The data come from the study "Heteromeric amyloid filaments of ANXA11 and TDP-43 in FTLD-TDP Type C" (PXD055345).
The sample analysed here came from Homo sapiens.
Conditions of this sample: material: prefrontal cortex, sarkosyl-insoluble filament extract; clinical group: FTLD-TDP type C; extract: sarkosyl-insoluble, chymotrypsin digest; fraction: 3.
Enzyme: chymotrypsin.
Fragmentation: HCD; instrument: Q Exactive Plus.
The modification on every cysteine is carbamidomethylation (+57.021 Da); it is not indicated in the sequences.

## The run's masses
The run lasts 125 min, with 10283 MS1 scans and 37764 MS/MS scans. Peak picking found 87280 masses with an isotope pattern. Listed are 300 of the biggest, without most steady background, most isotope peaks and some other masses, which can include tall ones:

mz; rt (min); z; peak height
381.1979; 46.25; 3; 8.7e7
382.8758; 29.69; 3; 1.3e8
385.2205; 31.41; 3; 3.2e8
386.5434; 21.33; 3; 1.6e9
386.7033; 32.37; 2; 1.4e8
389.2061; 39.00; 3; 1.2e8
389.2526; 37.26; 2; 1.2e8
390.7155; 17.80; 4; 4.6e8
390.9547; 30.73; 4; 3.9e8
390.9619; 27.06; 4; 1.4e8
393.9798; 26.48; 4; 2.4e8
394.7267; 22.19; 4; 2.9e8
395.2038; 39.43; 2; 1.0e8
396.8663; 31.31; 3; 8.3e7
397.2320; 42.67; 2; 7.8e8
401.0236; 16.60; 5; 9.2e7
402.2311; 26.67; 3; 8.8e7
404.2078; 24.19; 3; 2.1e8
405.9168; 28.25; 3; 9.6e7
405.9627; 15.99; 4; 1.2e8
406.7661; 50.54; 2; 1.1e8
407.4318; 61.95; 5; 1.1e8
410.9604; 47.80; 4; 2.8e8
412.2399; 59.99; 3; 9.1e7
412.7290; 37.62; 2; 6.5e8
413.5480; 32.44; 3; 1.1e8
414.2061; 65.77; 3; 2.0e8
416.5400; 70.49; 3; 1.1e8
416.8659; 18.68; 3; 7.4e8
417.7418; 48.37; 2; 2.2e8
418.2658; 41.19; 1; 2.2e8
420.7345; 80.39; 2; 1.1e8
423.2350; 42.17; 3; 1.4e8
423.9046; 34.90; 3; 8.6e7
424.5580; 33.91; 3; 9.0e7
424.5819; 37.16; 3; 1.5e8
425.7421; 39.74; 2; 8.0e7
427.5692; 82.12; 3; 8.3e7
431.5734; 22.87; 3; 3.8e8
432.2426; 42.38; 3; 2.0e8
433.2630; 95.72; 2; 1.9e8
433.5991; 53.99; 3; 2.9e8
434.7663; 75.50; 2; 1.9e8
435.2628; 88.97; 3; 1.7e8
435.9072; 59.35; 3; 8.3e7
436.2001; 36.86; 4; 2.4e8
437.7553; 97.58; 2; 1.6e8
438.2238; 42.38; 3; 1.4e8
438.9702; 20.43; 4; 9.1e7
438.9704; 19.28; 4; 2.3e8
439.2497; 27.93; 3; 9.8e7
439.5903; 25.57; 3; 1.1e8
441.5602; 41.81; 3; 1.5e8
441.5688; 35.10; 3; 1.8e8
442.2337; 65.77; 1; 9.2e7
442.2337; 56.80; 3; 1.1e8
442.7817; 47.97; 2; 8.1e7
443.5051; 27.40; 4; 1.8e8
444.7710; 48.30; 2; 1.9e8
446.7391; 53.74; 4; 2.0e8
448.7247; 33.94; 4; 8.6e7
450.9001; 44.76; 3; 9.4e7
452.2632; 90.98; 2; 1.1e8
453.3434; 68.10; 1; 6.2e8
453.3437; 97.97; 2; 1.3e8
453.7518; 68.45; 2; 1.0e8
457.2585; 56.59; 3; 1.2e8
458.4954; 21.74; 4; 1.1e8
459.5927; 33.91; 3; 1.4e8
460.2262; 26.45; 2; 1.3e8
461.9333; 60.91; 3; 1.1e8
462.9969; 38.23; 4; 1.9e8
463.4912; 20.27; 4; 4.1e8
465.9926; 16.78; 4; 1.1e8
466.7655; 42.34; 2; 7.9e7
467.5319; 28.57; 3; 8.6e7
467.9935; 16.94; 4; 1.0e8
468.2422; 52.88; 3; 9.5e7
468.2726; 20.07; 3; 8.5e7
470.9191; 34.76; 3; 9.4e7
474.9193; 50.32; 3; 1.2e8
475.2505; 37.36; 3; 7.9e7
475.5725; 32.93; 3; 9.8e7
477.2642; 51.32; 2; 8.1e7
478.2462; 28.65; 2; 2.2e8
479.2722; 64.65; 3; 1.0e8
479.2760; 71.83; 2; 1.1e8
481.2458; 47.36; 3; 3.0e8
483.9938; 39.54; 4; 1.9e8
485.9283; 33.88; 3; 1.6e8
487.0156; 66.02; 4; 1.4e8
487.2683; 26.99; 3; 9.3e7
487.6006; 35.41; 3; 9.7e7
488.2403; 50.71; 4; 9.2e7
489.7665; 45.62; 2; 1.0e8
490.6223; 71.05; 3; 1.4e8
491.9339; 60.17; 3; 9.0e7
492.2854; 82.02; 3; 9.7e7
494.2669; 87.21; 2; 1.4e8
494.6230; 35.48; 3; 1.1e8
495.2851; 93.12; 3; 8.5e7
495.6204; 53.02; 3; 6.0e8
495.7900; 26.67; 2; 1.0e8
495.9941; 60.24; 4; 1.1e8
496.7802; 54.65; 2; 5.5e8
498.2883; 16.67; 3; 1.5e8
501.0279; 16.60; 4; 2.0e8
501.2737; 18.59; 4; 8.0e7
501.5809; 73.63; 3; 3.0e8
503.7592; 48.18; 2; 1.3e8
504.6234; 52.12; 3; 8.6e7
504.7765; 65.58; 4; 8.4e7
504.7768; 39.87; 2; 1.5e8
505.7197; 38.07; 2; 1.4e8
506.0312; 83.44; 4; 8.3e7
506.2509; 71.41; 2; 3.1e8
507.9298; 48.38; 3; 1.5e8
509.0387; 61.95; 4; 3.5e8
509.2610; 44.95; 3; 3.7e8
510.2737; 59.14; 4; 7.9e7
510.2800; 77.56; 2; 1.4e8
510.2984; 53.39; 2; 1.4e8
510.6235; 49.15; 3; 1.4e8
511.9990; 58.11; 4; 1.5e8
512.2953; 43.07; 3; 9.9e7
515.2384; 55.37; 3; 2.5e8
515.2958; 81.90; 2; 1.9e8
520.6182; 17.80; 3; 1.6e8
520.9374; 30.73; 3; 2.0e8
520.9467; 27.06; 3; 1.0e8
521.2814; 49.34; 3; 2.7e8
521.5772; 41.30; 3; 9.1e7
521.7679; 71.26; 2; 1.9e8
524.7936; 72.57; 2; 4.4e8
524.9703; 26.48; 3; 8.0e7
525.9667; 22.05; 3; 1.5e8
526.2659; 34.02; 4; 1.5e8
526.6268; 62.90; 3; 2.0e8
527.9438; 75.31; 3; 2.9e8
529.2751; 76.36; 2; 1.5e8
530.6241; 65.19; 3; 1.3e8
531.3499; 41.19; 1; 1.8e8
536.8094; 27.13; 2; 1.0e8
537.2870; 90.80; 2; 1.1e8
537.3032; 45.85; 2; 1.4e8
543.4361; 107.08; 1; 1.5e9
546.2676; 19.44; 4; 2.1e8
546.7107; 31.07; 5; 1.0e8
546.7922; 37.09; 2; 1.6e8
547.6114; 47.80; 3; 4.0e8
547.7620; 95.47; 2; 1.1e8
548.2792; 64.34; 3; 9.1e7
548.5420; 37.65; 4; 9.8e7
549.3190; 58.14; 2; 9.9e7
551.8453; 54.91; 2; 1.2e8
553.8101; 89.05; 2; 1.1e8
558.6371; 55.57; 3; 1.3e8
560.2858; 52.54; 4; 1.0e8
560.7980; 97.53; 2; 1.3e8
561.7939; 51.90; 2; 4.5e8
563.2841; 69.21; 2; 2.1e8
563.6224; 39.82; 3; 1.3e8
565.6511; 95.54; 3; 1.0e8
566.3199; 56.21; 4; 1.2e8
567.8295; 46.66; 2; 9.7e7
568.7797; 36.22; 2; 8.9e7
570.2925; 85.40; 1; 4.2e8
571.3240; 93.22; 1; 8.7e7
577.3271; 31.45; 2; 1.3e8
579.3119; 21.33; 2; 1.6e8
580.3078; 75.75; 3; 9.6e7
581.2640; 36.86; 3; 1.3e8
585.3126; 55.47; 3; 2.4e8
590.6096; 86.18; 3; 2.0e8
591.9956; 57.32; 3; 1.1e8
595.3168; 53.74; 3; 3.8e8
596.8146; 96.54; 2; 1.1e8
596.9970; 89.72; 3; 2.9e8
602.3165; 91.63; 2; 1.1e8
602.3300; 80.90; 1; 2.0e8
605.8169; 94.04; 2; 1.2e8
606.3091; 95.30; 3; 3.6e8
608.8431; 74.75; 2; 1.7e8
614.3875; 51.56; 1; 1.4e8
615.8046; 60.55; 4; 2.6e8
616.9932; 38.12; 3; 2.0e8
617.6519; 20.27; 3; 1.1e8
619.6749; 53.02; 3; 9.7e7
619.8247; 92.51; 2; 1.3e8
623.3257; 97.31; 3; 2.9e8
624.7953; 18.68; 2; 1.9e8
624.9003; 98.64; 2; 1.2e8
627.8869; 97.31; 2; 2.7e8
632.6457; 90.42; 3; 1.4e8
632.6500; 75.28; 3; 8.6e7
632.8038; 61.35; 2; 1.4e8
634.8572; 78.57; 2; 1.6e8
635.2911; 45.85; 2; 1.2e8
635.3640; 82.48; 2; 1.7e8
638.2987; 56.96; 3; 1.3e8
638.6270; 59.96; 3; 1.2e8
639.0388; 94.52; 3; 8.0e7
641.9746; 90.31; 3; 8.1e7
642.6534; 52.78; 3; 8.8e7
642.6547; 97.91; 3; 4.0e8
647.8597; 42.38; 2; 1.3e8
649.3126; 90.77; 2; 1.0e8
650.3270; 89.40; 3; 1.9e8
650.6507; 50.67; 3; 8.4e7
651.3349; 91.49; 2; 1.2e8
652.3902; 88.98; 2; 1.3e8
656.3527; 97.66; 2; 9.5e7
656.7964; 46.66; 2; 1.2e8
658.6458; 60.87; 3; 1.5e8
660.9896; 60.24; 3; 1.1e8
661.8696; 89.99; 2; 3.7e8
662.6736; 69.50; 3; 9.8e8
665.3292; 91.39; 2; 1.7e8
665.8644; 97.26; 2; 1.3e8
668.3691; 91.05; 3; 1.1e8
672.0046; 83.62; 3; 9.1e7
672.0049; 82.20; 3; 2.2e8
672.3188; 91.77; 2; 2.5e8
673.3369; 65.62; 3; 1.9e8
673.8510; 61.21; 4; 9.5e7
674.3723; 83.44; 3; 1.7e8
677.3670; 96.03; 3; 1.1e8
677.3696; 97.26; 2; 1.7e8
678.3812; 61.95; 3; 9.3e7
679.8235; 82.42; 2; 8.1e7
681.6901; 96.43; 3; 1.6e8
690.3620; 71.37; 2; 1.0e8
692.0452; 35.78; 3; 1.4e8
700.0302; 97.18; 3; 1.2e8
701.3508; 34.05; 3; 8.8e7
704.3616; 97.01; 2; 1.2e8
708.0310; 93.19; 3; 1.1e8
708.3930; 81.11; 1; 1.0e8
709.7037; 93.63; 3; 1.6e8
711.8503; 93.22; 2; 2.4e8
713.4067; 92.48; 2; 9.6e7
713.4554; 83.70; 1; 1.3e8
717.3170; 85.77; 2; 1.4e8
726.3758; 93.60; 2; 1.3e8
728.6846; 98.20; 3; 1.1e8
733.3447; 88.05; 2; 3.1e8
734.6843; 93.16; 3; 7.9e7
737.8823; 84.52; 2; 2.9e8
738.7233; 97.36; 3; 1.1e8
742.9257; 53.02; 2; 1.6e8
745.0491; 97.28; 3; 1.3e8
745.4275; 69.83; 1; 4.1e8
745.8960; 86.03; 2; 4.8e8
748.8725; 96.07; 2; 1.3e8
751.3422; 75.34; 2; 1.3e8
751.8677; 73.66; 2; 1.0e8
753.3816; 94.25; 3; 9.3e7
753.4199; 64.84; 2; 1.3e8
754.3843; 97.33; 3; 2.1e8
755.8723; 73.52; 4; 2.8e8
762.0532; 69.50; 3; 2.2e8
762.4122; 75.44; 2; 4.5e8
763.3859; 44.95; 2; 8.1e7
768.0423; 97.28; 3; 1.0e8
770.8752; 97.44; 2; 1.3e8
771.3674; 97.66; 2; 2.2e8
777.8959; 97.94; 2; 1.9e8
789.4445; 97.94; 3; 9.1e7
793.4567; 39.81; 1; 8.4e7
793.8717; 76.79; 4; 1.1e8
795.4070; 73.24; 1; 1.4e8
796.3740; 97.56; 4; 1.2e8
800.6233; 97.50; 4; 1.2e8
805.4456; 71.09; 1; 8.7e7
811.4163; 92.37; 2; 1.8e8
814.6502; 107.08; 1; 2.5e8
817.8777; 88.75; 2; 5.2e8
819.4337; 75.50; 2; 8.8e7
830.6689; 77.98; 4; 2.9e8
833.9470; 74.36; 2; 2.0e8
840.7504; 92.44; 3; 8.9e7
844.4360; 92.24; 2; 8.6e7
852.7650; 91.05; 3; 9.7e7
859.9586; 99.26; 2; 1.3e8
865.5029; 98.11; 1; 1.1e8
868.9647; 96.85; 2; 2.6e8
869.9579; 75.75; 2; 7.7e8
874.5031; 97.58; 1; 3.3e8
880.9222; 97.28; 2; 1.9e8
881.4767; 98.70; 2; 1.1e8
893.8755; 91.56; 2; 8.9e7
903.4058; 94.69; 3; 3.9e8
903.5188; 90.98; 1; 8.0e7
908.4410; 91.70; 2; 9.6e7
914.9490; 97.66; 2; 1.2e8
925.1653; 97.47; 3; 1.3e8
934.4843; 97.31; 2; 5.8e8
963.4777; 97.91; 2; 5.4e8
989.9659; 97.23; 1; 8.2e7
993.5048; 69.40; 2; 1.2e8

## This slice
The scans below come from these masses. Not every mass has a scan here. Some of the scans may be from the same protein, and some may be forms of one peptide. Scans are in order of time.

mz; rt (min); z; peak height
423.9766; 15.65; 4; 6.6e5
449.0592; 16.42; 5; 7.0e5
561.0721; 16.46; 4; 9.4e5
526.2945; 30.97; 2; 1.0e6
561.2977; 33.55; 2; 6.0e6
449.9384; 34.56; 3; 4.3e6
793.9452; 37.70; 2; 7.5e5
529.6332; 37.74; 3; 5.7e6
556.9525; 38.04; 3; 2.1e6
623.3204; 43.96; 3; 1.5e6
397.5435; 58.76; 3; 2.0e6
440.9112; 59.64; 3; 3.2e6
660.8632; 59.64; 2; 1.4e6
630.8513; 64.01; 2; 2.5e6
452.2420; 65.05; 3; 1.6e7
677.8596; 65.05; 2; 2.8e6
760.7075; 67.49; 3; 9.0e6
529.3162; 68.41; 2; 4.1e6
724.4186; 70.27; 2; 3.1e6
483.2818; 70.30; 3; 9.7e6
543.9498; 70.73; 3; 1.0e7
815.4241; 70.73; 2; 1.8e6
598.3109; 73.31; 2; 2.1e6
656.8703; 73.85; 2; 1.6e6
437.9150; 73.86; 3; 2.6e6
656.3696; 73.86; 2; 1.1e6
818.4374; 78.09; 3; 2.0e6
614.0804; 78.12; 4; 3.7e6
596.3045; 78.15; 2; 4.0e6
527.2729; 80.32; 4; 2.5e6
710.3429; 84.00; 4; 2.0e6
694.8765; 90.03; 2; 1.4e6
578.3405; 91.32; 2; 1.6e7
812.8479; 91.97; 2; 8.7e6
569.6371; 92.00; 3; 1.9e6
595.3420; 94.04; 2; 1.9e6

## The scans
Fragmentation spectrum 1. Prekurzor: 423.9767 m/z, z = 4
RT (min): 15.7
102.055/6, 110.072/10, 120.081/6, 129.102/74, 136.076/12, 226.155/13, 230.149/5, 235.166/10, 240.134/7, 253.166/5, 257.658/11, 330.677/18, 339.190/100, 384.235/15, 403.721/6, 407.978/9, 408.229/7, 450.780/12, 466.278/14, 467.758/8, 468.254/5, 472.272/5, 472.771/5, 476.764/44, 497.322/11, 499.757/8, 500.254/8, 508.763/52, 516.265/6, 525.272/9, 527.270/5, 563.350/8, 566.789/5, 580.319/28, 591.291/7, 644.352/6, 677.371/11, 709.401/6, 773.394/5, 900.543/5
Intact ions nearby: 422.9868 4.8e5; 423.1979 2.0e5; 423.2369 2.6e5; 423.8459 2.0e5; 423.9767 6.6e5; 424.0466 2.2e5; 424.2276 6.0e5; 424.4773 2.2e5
Top candidate: IRNLM[Oxidation]EKDPNKRY, 99%
Ions assigned:
102.055 immonium E
136.076 immonium Y
253.166 b2-NH3
330.677 y5-NH3^2
339.190 y5^2
384.235 b3
407.978 precursor-CH4SO^4
408.229 precursor-CH4SO^4+i
466.278 y3
497.322 b4
499.757 b8-H2O^2
500.254 b8-NH3^2
508.763 b8^2
516.265 y8-H2O^2
525.272 y8^2
527.270 y12^3
580.319 y4
644.352 b5
677.371 y5
709.401 b6-CH4SO
773.394 b6

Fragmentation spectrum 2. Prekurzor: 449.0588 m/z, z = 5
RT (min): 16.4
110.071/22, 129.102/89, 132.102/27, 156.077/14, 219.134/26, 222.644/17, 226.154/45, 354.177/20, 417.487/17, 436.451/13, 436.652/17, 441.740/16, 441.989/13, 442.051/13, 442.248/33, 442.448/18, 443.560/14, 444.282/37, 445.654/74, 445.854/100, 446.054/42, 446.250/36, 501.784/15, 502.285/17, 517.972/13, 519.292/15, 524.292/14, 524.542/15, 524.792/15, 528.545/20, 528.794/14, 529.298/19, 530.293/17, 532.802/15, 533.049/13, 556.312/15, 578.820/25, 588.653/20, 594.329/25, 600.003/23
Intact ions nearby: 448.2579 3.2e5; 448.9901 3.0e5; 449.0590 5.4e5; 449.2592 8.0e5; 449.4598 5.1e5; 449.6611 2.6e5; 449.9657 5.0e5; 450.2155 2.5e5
Top candidate: KEKIDRRSGKKLEDNPKSL, 60%
Ions assigned:
132.102 y1
219.134 y2
222.644 y4^2
444.282 y4
445.654 precursor-NH3^5
445.854 precursor-NH3^5+i
446.054 precursor-NH3^5+2i
446.250 precursor-NH3^5+3i
600.003 b15^3

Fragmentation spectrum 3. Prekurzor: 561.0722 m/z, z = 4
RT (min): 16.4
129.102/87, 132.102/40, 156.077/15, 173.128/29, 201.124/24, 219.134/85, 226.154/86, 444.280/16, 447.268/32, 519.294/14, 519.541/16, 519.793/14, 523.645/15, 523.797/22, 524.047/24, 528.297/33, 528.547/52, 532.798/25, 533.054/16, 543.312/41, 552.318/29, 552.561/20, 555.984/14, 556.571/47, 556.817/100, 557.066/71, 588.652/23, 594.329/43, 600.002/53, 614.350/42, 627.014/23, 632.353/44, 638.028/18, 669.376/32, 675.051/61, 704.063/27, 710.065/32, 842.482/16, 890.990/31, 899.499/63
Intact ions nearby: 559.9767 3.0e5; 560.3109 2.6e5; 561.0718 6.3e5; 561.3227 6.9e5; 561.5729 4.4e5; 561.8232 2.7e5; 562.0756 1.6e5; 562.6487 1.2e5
Top candidate: KEKIDRRSGKKLEDNPKSL, 90%
Ions assigned:
132.102 y1
201.124 y2-H2O
219.134 y2
226.154 internal-PK
444.280 y4
523.645 b13^3
543.312 y14^3
556.571 precursor-H2O^4
556.817 precursor-NH3^4
557.066 precursor-NH3^4+i
600.002 b15^3
614.350 b5
632.353 b16^3
675.051 b17^3
704.063 b18^3
842.482 b14^2
890.990 b15-NH3^2
899.499 b15^2

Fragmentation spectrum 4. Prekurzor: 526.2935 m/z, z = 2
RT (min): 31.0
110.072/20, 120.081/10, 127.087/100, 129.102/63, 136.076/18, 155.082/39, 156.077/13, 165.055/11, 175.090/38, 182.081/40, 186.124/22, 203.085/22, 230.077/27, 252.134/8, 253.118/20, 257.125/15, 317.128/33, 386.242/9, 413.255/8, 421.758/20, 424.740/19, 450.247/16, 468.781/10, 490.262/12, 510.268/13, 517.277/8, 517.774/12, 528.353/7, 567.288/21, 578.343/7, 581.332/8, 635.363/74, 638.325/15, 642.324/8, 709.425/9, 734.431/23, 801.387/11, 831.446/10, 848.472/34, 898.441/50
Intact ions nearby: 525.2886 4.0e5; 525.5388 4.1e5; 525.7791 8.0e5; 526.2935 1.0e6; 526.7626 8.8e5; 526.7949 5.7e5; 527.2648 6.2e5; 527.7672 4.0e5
Top candidate: DNLKKSIAY, 99%
Ions assigned:
136.076 immonium Y
182.081 y1
230.077 b2
253.118 y2
468.781 y8^2
517.774 precursor-NH3^2
581.332 y5
709.425 y6

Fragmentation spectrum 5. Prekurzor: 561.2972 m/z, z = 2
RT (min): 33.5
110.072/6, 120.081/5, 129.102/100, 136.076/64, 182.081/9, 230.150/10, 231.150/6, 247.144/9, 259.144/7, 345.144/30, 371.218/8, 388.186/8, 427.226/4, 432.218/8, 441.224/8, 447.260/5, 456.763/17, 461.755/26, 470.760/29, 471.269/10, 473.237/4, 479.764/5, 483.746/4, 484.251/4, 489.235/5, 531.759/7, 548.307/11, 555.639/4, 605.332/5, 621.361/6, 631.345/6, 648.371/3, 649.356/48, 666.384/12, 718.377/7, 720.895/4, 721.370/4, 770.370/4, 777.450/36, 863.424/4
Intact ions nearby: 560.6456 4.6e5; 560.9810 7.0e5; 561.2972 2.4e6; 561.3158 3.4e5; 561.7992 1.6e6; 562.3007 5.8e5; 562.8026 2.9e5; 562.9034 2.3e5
Top candidate: unknown

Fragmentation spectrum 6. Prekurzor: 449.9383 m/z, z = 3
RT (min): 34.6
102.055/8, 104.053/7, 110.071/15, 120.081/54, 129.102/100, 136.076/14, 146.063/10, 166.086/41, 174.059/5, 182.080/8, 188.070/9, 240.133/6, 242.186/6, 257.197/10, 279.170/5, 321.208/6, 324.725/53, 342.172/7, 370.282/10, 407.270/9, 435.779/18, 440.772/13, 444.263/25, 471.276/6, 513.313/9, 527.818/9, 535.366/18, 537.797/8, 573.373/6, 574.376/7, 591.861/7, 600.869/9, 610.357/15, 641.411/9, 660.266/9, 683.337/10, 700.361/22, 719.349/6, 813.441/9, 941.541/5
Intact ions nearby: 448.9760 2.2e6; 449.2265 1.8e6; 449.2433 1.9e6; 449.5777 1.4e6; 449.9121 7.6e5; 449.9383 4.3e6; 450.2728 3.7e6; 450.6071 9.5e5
Top candidate: KKQAEDIKKIF, 99%
Ions assigned:
102.055 immonium E
120.081 immonium F
129.102 b2^2
166.086 y1
242.186 internal-IK
257.197 b2
279.170 y2
324.725 y5^2
342.172 b6-NH3^2
370.282 internal-IKK
444.263 precursor-NH3^3
471.276 b8^2
537.797 y9-NH3^2
591.861 b10^2
610.357 y10^2
683.337 b6-NH3
700.361 b6
813.441 b7
941.541 b8

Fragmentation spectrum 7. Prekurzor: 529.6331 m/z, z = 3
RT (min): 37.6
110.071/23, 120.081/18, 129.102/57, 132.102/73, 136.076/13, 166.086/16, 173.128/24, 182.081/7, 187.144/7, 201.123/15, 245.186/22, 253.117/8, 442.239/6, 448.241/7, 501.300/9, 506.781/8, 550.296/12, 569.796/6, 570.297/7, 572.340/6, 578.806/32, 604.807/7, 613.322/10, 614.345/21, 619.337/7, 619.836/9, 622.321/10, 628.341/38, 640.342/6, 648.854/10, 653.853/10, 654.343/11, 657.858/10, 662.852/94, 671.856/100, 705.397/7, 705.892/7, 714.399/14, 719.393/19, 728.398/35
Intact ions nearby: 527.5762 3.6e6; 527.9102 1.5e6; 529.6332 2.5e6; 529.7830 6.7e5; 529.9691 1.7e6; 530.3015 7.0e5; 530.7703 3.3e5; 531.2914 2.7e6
Top candidate: KVERKEGNASGVSLL, 90%
Ions assigned:
132.102 y1
173.128 internal-SL-CO
201.123 internal-SL
245.186 y2
506.781 b9^2
550.296 b10^2
569.796 b11-H2O^2
570.297 b11-NH3^2
578.806 b11^2
619.337 b12-H2O^2
619.836 b12-H2O^2+i
628.341 b12^2
662.852 b13-H2O^2
671.856 b13^2
719.393 b14-H2O^2
728.398 b14^2

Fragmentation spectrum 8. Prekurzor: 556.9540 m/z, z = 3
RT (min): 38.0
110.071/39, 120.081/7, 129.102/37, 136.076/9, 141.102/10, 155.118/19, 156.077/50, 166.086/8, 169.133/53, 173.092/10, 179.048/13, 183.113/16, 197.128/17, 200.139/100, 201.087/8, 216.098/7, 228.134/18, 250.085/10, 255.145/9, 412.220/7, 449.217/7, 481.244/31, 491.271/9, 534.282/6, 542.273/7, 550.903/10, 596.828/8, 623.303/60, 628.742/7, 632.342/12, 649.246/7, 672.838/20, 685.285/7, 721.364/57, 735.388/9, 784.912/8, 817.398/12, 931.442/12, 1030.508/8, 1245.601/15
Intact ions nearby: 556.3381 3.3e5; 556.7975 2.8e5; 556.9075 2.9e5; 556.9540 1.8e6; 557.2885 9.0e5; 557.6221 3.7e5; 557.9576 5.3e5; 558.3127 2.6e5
Top candidate: NIPVSQVNPRDAKAC, 99%
Ions assigned:
169.133 internal-PV-CO
179.048 y1
197.128 internal-PV
200.139 a2
216.098 internal-SQ
228.134 b2
250.085 y2
412.220 internal-PVSQ
449.217 y4
481.244 y13^3
623.303 y11^2
672.838 y12^2
721.364 y13^2
817.398 y7
931.442 y8
1030.508 y9
1245.601 y11

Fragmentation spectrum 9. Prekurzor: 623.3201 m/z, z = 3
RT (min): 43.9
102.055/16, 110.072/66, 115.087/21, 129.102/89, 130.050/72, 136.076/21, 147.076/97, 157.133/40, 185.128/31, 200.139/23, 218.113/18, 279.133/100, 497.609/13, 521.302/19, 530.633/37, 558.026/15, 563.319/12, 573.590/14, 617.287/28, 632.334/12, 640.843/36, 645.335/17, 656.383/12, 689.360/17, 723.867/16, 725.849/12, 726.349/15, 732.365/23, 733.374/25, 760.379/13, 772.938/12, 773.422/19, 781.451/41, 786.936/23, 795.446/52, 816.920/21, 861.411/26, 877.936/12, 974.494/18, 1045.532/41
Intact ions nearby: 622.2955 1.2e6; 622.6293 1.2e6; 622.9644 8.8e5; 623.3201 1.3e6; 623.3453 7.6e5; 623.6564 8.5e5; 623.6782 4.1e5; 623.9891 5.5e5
Top candidate: IAGDTALNKNIHESVSAQ, 90%
Ions assigned:
102.055 immonium E
110.072 immonium H
130.050 y1-NH3
147.076 y1
157.133 a2
185.128 b2
218.113 y2
689.360 b13^2
723.867 b14-H2O^2
816.920 b16-H2O^2
877.936 y17^2

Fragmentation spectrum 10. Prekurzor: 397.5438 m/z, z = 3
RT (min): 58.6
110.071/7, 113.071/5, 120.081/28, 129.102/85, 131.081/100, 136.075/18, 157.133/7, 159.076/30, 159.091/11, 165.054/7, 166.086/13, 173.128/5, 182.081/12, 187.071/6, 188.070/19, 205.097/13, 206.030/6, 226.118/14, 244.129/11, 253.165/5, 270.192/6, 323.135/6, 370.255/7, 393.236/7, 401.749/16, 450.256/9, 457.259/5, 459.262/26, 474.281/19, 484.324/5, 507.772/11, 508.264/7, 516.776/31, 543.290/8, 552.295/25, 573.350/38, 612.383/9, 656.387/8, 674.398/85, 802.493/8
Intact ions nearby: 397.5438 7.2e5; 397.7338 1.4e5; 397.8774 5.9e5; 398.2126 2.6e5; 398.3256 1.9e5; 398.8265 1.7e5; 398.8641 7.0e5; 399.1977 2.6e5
Top candidate: SADDKTVRLW, 99%
Ions assigned:
131.081 a2
159.076 b2
159.091 immonium W
187.071 internal-AD
205.097 y1
244.129 internal-DK
270.192 internal-RL
393.236 y6-NH3^2
401.749 y6^2
450.256 y7-H2O^2
457.259 y3-NH3
459.262 y7^2
474.281 y3
507.772 y8-H2O^2
508.264 y8-NH3^2
516.776 y8^2
543.290 y9-H2O^2
552.295 y9^2
573.350 y4
656.387 y5-H2O
674.398 y5
802.493 y6

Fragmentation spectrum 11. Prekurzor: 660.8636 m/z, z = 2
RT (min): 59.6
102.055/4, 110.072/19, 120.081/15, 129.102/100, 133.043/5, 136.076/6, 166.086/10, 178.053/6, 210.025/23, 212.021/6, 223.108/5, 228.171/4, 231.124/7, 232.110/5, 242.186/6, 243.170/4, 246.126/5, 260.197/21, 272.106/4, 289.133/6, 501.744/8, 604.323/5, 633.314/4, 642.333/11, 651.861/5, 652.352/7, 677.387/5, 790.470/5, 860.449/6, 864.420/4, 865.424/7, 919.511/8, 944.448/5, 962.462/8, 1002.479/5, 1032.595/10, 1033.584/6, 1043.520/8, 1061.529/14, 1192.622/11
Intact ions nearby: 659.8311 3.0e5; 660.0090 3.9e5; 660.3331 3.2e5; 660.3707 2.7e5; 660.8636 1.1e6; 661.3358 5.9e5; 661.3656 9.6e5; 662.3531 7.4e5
Top candidate: KCIELSSGSVKL, 99%
Ions assigned:
102.055 immonium E
133.043 immonium C(cam)
242.186 y2-H2O
243.170 y2-NH3
260.197 y2
272.106 b2-NH3
289.133 b2
651.861 precursor-H2O^2
652.352 precursor-NH3^2
677.387 y7
790.470 y8
919.511 y9
944.448 b9-H2O
962.462 b9
1032.595 y10
1043.520 b10-H2O
1061.529 b10
1192.622 y11

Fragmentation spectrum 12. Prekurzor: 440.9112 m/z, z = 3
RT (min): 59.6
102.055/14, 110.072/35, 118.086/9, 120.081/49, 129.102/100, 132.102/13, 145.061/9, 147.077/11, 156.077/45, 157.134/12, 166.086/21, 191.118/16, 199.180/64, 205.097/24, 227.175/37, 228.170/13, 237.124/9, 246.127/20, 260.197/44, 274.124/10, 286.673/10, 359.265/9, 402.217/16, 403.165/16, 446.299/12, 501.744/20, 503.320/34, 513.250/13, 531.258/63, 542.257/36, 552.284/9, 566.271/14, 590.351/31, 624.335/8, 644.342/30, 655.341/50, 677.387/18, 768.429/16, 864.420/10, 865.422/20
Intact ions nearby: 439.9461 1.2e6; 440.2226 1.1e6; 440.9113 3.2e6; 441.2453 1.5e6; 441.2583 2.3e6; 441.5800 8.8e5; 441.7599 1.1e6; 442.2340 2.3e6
Top candidate: KCIELSSGSVKL, 99%
Ions assigned:
102.055 immonium E
132.102 y1
260.197 y2
286.673 y6-H2O^2
359.265 y3
402.217 b3
403.165 internal-CIE
446.299 y4
503.320 y5
513.250 b4-H2O
531.258 b4
590.351 y6
644.342 b5
677.387 y7

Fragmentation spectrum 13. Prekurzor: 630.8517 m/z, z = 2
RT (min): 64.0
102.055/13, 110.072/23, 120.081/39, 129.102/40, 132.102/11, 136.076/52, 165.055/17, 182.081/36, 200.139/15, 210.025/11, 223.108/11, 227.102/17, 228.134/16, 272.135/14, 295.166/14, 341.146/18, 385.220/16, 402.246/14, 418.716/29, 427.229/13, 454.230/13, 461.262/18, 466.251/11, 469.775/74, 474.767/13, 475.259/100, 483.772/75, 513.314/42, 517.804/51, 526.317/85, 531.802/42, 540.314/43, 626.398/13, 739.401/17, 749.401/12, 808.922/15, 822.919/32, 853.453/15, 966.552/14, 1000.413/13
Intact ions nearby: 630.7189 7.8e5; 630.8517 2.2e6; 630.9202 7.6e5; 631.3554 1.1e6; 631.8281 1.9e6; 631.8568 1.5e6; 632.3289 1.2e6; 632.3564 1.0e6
Top candidate: RDLKPENILY, 50%; RDLKPENLLY, 50%
Ions assigned for the leading candidate:
102.055 immonium E
136.076 immonium Y
182.081 y1
200.139 internal-NI-CO
227.102 internal-PE
228.134 internal-NI
272.135 b2
295.166 y2
341.146 internal-PEN
385.220 b3
418.716 b7-NH3^2
427.229 b7^2
454.230 internal-PENI
474.767 b8-H2O^2
475.259 b8-NH3^2
483.772 b8^2
513.314 b4
531.802 b9-NH3^2
540.314 b9^2
853.453 b7

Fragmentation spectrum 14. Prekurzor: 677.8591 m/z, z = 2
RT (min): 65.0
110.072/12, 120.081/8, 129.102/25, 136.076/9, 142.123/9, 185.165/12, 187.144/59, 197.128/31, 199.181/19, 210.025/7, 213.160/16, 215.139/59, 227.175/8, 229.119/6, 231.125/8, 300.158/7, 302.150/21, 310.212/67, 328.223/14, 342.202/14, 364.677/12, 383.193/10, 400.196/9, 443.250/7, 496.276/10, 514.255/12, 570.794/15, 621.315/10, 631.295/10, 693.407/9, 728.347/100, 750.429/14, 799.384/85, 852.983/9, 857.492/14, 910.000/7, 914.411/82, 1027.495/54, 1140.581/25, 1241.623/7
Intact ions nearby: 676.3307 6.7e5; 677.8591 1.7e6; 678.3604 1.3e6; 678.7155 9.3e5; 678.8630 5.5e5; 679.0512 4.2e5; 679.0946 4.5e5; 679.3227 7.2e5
Top candidate: ITIIDAPGHRDF, 99%
Ions assigned:
110.072 immonium H
120.081 immonium F
187.144 a2
197.128 b2-H2O
199.181 internal-II-CO
215.139 b2
227.175 internal-II
229.119 internal-ID
300.158 internal-IDA
310.212 b3-H2O
328.223 b3
342.202 internal-IID
364.677 y6^2
400.196 y7^2
443.250 internal-TIID
514.255 y9^2
570.794 y10^2
621.315 y11^2
631.295 y5
728.347 y6
799.384 y7
914.411 y8
1027.495 y9
1140.581 y10
1241.623 y11

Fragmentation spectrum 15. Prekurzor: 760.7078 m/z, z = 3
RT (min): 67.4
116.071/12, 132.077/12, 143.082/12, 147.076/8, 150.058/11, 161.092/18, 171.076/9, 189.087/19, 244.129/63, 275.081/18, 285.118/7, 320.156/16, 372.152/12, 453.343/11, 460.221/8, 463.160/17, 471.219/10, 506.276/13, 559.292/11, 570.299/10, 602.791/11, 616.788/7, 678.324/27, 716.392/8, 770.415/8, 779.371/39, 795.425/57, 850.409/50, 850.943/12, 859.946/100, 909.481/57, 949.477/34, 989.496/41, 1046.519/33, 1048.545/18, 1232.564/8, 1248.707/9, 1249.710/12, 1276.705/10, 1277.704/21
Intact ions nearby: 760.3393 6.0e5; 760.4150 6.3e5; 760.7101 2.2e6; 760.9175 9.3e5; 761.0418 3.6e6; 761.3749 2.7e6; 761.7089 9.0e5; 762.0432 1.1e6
Top candidate: STNCVEGTARGVVVATGDRTVM, 99%
Ions assigned:
150.058 y1
161.092 a2
171.076 b2-H2O
189.087 b2
275.081 internal-NC
285.118 b3-H2O
463.160 b4
506.276 y4
616.788 b12^2
678.324 y6
716.392 y14^2
779.371 y7
795.425 y16^2
850.409 y8
850.943 y17-H2O^2
859.946 y17^2
909.481 y18^2
949.477 y9
989.496 y19^2
1046.519 y20^2
1048.545 y10
1232.564 b12

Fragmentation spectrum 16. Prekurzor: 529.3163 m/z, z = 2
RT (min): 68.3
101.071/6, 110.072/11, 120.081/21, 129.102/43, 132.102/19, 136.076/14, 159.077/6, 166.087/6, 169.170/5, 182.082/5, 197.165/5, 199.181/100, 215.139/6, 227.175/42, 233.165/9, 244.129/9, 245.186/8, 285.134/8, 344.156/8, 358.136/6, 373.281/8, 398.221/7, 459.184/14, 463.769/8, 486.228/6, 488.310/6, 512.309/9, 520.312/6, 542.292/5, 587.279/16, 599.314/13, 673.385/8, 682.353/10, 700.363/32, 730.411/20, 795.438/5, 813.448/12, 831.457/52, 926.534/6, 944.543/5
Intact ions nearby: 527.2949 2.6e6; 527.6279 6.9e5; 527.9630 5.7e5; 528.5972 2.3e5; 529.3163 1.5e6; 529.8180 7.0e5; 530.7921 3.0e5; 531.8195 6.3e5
Top candidate: LLTGGQDKLL, 99%
Ions assigned:
101.071 immonium Q
132.102 y1
159.077 internal-TG
199.181 a2
215.139 internal-LT
227.175 b2
244.129 internal-DK
245.186 y2
344.156 internal-TGGQ
358.136 internal-GGQD
373.281 y3
398.221 b8-H2O^2
463.769 b9^2
488.310 y4
520.312 precursor-H2O^2
673.385 y6
730.411 y7
795.438 b8-H2O
813.448 b8
831.457 y8
926.534 b9
944.543 y9

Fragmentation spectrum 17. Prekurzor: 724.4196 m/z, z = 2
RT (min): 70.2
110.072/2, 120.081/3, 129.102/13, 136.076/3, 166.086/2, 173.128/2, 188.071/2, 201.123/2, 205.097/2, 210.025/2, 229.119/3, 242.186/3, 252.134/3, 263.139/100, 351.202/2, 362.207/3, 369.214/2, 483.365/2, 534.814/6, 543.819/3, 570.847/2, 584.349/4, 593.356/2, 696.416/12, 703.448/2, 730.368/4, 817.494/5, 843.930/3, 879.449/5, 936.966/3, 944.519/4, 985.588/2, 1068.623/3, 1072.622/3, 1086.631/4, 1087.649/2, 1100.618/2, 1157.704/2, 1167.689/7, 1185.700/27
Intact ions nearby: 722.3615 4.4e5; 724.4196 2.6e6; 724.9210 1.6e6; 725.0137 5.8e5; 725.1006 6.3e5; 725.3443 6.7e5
Top candidate: IKKIGYNPATVPF, 99%
Ions assigned:
120.081 immonium F
136.076 immonium Y
166.086 y1
173.128 internal-TV-CO
201.123 internal-TV
242.186 b2
263.139 y2
362.207 y3
369.214 internal-PATV
483.365 b4
534.814 b10-H2O^2
543.819 b10^2
584.349 b11-H2O^2
593.356 b11^2
703.448 b6
817.494 b7
985.588 b9
1068.623 b10-H2O
1086.631 b10
1157.704 a11
1167.689 b11-H2O
1185.700 b11

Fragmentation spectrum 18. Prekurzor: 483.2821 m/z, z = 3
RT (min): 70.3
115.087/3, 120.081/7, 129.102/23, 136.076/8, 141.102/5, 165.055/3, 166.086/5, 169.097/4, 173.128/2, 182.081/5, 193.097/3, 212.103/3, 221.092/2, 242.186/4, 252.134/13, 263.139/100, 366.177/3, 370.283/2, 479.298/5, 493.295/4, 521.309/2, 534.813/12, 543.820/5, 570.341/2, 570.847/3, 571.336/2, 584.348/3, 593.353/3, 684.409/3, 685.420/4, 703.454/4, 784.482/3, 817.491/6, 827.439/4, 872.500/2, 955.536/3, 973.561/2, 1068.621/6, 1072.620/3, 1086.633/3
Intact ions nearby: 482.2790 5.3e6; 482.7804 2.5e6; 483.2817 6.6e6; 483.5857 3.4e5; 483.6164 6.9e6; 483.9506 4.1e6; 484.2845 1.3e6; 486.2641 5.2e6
The same neutral mass as scan 17, in a different charge state and at about the same time. Shared peaks include that scan's b2, b6, b7, b10, b10^2, b11^2, y1 and y2.
Top candidate: IKKIGYNPATVPF, 99%
Ions assigned:
120.081 immonium F
136.076 immonium Y
141.102 internal-PA-CO
166.086 y1
169.097 internal-PA
193.097 internal-GY-CO
212.103 internal-NP
221.092 internal-GY
242.186 b2
263.139 y2
370.283 b3
493.295 b9^2
534.813 b10-H2O^2
543.820 b10^2
584.348 b11-H2O^2
593.353 b11^2
703.454 b6
817.491 b7
1068.621 b10-H2O
1086.633 b10

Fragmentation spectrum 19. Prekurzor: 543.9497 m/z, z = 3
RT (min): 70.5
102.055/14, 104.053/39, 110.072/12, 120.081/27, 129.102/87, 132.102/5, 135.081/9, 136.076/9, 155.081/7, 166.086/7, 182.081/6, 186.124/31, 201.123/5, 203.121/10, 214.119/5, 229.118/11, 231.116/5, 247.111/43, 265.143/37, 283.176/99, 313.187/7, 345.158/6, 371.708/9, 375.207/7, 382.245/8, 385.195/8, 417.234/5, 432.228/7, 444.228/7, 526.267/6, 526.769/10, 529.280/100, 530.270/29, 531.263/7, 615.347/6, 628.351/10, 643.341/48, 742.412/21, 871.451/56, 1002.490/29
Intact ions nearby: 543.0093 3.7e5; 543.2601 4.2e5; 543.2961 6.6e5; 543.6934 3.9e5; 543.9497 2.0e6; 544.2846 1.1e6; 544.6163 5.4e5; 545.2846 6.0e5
Top candidate: KSGDAAIVEMVPGKPM, 99%
Ions assigned:
102.055 immonium E
104.053 immonium M
155.081 internal-PG
186.124 internal-GK
201.123 internal-VE-CO
203.121 internal-MV-CO
229.118 internal-VE
231.116 internal-MV
247.111 y2
265.143 y5^2
283.176 internal-PGK
371.708 b8^2
375.207 y3
382.245 internal-VPGK
432.228 y4
529.280 y5
615.347 a7
628.351 y6
643.341 b7
742.412 b8
871.451 b9
1002.490 b10

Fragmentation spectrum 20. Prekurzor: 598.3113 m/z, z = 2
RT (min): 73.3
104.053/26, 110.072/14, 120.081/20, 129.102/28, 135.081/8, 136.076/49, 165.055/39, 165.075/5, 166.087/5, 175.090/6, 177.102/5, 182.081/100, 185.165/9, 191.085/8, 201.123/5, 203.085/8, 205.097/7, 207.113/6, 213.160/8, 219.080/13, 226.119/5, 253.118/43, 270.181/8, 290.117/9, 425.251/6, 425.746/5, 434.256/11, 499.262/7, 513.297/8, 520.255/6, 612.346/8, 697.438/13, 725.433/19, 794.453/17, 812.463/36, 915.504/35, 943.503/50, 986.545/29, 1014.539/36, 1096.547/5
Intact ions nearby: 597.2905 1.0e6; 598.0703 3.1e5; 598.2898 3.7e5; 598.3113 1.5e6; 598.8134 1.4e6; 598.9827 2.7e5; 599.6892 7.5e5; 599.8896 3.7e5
Top candidate: VNERLISMAY, 99%
Ions assigned:
104.053 immonium M
136.076 immonium Y
175.090 internal-MA-CO
182.081 y1
191.085 internal-SM-CO
201.123 internal-IS
203.085 internal-MA
219.080 internal-SM
253.118 y2
290.117 internal-SMA
499.262 b4
612.346 b5
697.438 a6
725.433 b6
794.453 b7-H2O
812.463 b7
915.504 a8
943.503 b8
986.545 a9
1014.539 b9
1096.547 y9

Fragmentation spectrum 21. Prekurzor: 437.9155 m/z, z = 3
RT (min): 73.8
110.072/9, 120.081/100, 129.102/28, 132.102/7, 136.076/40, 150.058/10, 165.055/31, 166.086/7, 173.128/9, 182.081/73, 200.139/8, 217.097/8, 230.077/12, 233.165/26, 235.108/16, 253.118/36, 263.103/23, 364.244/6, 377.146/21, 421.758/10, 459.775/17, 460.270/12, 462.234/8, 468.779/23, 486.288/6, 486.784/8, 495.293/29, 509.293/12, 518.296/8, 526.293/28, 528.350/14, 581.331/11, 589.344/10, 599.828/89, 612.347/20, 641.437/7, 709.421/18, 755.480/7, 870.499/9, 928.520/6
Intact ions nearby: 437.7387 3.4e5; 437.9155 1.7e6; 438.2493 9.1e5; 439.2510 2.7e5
Against scan 4, the neutral mass is about 260.15 Da heavier. Recurring here: that scan's y1, y2, y5, y6 and y8^2.
Top candidate: IFDNLKKSIAY, 99%
Ions assigned:
120.081 immonium F
136.076 immonium Y
182.081 y1
230.077 internal-DN
233.165 a2
235.108 y2-H2O
253.118 y2
263.103 internal-FD
377.146 internal-FDN
459.775 y8-H2O^2
460.270 y8-NH3^2
468.779 y8^2
526.293 y9^2
581.331 y5
599.828 y10^2
709.421 y6
928.520 b8-H2O

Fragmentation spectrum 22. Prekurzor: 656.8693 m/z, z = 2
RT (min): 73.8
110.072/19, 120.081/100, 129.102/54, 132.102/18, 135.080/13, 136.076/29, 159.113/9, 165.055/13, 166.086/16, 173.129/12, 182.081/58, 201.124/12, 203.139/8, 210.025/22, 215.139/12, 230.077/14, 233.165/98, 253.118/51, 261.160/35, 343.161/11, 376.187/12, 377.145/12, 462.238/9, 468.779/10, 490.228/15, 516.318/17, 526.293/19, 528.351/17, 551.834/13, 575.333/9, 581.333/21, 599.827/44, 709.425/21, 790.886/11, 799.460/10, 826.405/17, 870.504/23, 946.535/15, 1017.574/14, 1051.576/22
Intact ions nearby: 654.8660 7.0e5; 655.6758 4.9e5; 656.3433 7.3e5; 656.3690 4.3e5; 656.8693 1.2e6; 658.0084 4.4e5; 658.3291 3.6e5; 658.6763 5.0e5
Top candidate: IFDNLKKSIAY via the M+1 peak, 99%
Ions assigned:
120.081 immonium F
136.076 immonium Y
173.129 internal-SI-CO
182.081 y1
201.124 internal-SI
230.077 internal-DN
233.165 a2
253.118 y2
261.160 b2
343.161 internal-DNL
376.187 b3
377.145 internal-FDN
462.238 a4
468.779 y8^2
490.228 b4
526.293 y9^2
581.333 y5
599.827 y10^2
709.425 y6
946.535 b8
1051.576 y9

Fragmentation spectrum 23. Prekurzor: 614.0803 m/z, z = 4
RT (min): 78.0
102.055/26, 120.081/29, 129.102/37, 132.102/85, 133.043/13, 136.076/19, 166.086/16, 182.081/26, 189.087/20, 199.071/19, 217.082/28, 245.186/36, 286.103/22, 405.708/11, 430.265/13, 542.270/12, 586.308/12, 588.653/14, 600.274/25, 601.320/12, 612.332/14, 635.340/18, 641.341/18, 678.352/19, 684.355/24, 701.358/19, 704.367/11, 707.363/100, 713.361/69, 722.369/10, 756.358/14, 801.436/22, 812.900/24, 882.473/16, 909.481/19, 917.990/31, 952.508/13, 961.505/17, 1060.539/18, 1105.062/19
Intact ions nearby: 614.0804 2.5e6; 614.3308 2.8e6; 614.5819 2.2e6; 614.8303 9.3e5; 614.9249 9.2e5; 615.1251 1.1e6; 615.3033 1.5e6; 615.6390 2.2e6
Top candidate: KGGQDNIPVLKRDVAGDASESALL, 90%
Ions assigned:
102.055 immonium E
132.102 y1
189.087 internal-SE-CO
199.071 internal-SE-H2O
217.082 internal-SE
245.186 y2
405.708 b8^2
588.653 b17^3
600.274 b6
601.320 y6-H2O
612.332 b18^3
641.341 b19^3
684.355 b20^3
713.361 b7
882.473 b17^2
909.481 b9
917.990 b18^2
952.508 b19-H2O^2
961.505 b19^2
1060.539 b21-H2O^2
1105.062 b22^2

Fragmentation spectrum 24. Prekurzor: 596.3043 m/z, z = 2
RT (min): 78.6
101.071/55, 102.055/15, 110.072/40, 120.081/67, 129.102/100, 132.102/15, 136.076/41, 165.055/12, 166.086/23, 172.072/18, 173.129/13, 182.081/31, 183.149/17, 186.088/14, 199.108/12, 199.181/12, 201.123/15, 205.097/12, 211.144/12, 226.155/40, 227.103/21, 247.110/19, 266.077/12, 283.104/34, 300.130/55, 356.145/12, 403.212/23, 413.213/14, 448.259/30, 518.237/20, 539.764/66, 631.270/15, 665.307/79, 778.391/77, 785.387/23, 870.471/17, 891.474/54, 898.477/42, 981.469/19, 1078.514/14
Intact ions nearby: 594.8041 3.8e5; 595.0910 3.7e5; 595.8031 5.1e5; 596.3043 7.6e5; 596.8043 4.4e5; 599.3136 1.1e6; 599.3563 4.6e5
Top candidate: LPEEQFPKGF, 90%
Ions assigned:
101.071 immonium Q
102.055 immonium E
120.081 immonium F
166.086 y1
183.149 a2
205.097 y2-H2O
211.144 b2
356.145 internal-PEE
448.259 y4
539.764 y9^2
631.270 internal-PEEQF
981.469 y8
1078.514 y9

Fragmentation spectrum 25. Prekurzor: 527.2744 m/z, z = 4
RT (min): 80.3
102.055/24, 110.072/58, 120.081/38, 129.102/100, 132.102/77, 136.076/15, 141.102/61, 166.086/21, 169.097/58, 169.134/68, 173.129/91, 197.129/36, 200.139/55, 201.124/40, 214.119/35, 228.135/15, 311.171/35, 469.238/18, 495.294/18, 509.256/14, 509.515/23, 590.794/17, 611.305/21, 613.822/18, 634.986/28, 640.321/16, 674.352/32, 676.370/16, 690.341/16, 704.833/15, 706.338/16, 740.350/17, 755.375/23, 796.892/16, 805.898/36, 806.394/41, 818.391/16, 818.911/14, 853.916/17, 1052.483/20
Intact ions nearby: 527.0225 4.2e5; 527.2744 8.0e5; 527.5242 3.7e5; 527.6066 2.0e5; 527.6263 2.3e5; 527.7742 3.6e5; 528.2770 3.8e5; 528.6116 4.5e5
Top candidate: APVNITTEVKSVEMHHEAL via the M+1 peak, 99%
Ions assigned:
102.055 immonium E
110.072 immonium H
132.102 y1
141.102 a2
169.097 b2
311.171 internal-PVN
469.238 y4
495.294 b5
590.794 y10^2
634.986 b17^3
640.321 y11^2
755.375 y13^2
796.892 y14-H2O^2
805.898 y14^2
806.394 y14^2+i
853.916 y15-NH3^2
1052.483 y9

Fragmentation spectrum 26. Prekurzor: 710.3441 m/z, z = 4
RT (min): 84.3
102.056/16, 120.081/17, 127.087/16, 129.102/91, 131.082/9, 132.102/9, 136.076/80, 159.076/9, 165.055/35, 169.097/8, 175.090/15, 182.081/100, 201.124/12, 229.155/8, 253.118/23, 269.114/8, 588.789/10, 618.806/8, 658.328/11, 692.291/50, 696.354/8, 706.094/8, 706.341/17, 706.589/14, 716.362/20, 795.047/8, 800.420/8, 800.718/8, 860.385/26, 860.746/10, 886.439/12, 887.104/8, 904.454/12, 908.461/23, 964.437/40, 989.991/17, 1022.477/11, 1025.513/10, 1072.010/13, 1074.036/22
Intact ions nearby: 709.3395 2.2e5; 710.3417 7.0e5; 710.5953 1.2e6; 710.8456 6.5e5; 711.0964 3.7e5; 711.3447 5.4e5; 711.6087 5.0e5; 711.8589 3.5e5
Top candidate: KMDSTEPAYSEKRYDEIVKEVSAY, 90%
Ions assigned:
102.056 immonium E
131.082 internal-SA-CO
136.076 immonium Y
159.076 internal-SA
169.097 internal-PA
182.081 y1
253.118 y2
658.328 y11^2
692.291 b6
696.354 y6
706.094 precursor-NH3^4
706.341 precursor-NH3^4+i
706.589 precursor-NH3^4+2i
716.362 y18^3
800.420 y13^2
800.718 b20^3
860.385 b8
886.439 b23^3
908.461 y15^2
989.991 y16^2
1022.477 b17^2
1025.513 y17^2
1072.010 b18^2
1074.036 y18^2

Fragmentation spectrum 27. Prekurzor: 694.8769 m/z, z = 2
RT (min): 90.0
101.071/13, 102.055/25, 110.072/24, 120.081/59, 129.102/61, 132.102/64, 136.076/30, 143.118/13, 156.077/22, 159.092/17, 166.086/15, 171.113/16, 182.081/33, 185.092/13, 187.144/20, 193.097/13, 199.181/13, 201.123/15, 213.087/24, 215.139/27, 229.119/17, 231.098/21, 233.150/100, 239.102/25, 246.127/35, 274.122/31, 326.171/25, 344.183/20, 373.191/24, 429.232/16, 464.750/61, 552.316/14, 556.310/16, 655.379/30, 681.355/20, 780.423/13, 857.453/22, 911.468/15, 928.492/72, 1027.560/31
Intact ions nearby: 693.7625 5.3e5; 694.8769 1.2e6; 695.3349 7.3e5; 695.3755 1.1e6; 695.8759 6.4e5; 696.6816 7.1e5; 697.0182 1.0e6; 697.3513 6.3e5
Top candidate: CLVKNLEAVETL, 99%
Ions assigned:
102.055 immonium E
132.102 y1
143.118 internal-AV-CO
171.113 internal-AV
201.123 internal-VE-CO
213.087 internal-ET-H2O
215.139 y2-H2O
229.119 internal-VE
231.098 internal-ET
233.150 y2
246.127 a2
274.122 b2
344.183 y3-H2O
373.191 b3
429.232 b7^2
464.750 b8^2
857.453 b7
911.468 b8-NH3
928.492 b8
1027.560 b9

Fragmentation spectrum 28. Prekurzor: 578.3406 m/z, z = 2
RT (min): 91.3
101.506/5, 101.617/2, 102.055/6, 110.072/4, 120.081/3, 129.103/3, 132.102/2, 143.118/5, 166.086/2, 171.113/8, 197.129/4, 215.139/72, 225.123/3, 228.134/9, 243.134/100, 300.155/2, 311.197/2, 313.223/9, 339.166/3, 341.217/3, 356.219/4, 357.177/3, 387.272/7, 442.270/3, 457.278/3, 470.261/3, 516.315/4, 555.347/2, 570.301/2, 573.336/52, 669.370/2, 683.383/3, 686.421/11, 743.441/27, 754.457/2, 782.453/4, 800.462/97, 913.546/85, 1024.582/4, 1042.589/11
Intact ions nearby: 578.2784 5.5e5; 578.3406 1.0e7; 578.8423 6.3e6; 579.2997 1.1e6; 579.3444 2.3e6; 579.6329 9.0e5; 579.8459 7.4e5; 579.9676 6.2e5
Top candidate: LELGGLGERVL, 99%
Ions assigned:
102.055 immonium E
132.102 y1
143.118 internal-LG-CO
171.113 internal-LG
215.139 a2
225.123 b2-H2O
228.134 internal-LGG
243.134 b2
300.155 internal-ELG
341.217 internal-LGGL
356.219 b3
357.177 internal-ELGG
387.272 y3
442.270 a5
457.278 y9^2
470.261 b5
516.315 y4
573.336 y5
686.421 y6
743.441 y7
782.453 y8-H2O
800.462 y8
913.546 y9
1024.582 b10
1042.589 y10

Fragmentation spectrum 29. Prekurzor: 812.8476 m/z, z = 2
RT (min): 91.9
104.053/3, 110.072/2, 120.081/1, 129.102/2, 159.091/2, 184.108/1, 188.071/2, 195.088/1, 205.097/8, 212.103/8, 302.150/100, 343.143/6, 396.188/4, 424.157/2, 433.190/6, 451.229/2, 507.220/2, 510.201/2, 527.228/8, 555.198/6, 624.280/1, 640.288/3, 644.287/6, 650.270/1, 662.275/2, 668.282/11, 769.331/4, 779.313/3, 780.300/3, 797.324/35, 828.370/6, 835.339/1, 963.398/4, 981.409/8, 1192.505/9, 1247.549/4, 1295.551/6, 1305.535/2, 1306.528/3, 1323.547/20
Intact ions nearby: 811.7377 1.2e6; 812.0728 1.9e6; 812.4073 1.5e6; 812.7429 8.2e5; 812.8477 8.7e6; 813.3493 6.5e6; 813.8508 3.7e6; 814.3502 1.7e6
Top candidate: HGDNMLEPSPNMPW, 99%
Ions assigned:
104.053 immonium M
110.072 immonium H
159.091 immonium W
184.108 internal-PN-CO
195.088 b2
205.097 y1
212.103 internal-PN
302.150 y2
343.143 internal-PNM
396.188 internal-PSPN
424.157 b4
433.190 y3
527.228 internal-PSPNM
555.198 b5
624.280 internal-PSPNMP
640.288 a6
644.287 y5
650.270 b6-H2O
662.275 b12^2
668.282 b6
769.331 a7
779.313 b7-H2O
780.300 b7-NH3
797.324 b7
828.370 y7
963.398 b9-H2O
981.409 b9
1192.505 b11
1295.551 a12
1305.535 b12-H2O
1306.528 b12-NH3
1323.547 b12

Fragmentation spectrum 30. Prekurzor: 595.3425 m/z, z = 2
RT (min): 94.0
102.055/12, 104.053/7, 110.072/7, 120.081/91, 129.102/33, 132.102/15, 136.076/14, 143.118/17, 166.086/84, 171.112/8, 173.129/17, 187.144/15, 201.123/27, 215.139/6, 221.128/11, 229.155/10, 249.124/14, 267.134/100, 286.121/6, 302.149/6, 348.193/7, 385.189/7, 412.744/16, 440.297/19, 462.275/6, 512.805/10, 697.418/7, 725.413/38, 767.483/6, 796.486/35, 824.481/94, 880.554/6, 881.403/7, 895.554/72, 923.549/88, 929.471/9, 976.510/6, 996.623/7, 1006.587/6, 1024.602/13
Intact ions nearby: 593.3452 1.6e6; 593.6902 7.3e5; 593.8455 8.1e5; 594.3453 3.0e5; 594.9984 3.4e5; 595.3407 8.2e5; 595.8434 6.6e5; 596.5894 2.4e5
Top candidate: GILRPGMVVTF, 99%
Ions assigned:
104.053 immonium M
120.081 immonium F
143.118 a2
166.086 y1
171.112 b2
173.129 internal-VT-CO
201.123 internal-VT
249.124 y2-H2O
267.134 y2
286.121 internal-PGM
348.193 y3-H2O
385.189 internal-PGMV
412.744 b8^2
440.297 b4
462.275 b9^2
512.805 b10^2
697.418 a7
725.413 b7
796.486 a8
824.481 b8
895.554 a9
923.549 b9
1006.587 b10-H2O
1024.602 b10

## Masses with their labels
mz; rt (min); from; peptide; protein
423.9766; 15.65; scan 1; IRNLM[Oxidation]EKDPNKRY; CAMK1D
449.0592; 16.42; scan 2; KEKIDRRSGKKLEDNPKSL (uncertain); EEF1A2, if the peptide is right
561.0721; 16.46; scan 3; KEKIDRRSGKKLEDNPKSL; EEF1A2
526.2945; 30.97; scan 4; DNLKKSIAY; ATP1A3 (or a close relative)
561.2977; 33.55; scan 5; unknown; -
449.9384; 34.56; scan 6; KKQAEDIKKIF; CAMK1D
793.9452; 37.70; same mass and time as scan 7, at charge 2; KVERKEGNASGVSLL; EEF1A2
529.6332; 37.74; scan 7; KVERKEGNASGVSLL; EEF1A2
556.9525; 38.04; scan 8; NIPVSQVNPRDAKAC; ATP1A3 (or a close relative)
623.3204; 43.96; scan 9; IAGDTALNKNIHESVSAQ; CAMK1D
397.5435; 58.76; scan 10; SADDKTVRLW; STRAP
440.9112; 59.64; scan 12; KCIELSSGSVKL; ATP1A3
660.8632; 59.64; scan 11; KCIELSSGSVKL; ATP1A3
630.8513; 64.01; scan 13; RDLKPENILY (I or L uncertain); CAMK1D (or a close relative)
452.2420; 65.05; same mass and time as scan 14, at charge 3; ITIIDAPGHRDF; EEF1A2
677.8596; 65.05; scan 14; ITIIDAPGHRDF; EEF1A2
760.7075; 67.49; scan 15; STNCVEGTARGVVVATGDRTVM; ATP1A3
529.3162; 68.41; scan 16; LLTGGQDKLL; STRAP
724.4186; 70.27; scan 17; IKKIGYNPATVPF; EEF1A2
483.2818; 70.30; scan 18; IKKIGYNPATVPF; EEF1A2
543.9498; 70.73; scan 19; KSGDAAIVEMVPGKPM; EEF1A2
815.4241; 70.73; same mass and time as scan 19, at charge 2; KSGDAAIVEMVPGKPM; EEF1A2
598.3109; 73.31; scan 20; VNERLISMAY; ATP1A3 (or a close relative)
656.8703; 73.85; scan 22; IFDNLKKSIAY via the M+1 peak; ATP1A3 (or a close relative)
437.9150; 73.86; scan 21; IFDNLKKSIAY; ATP1A3 (or a close relative)
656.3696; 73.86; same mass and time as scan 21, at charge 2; IFDNLKKSIAY; ATP1A3 (or a close relative)
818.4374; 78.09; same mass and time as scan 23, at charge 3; KGGQDNIPVLKRDVAGDASESALL; ATP1A3
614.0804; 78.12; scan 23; KGGQDNIPVLKRDVAGDASESALL; ATP1A3
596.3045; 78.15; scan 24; LPEEQFPKGF; ATP1A3
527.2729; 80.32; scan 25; APVNITTEVKSVEMHHEAL via the M+1 peak; EEF1A2
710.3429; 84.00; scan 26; KMDSTEPAYSEKRYDEIVKEVSAY; EEF1A2
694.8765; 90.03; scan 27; CLVKNLEAVETL; ATP1A3 (or a close relative)
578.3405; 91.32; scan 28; LELGGLGERVL; ATP1A3 (or a close relative)
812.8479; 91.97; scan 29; HGDNMLEPSPNMPW; EEF1A2
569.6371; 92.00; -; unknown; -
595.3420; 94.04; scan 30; GILRPGMVVTF; EEF1A2

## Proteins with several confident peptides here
- Scans 1, 6, 9 and 13: 4 peptides of Calcium/calmodulin-dependent protein kinase type 1D (CAMK1D, Q8IU85). These scans cover residues 13-23, 143-152, 256-268 and 279-296 of its 385 residues. 1 of the peptides could also come from a close relative.
- Scans 3, 7, 14, 17, 18, 19, 25, 26, 29 and 30: 9 peptides of Elongation factor 1-alpha 2 (EEF1A2, Q05639). These scans cover residues 87-98, 154-190, 197-210, 215-229, 270-299 and 376-410 of its 463 residues. Scan 2 may belong here too.
- Scans 4, 8, 11, 12, 15, 20, 21, 22, 23, 24, 27 and 28: 10 peptides of Sodium/potassium-transporting ATPase subunit alpha-3 (ATP1A3, P13637). These scans cover residues 236-257, 346-357, 424-459, 533-543, 550-559, 639-653, 758-768 and 835-844 of its 1013 residues. 6 of the peptides could also come from a close relative.
- Scans 10 and 16: 2 peptides of Serine-threonine kinase receptor-associated protein (STRAP, Q9Y3F4). These scans cover residues 115-124 and 160-169 of its 350 residues.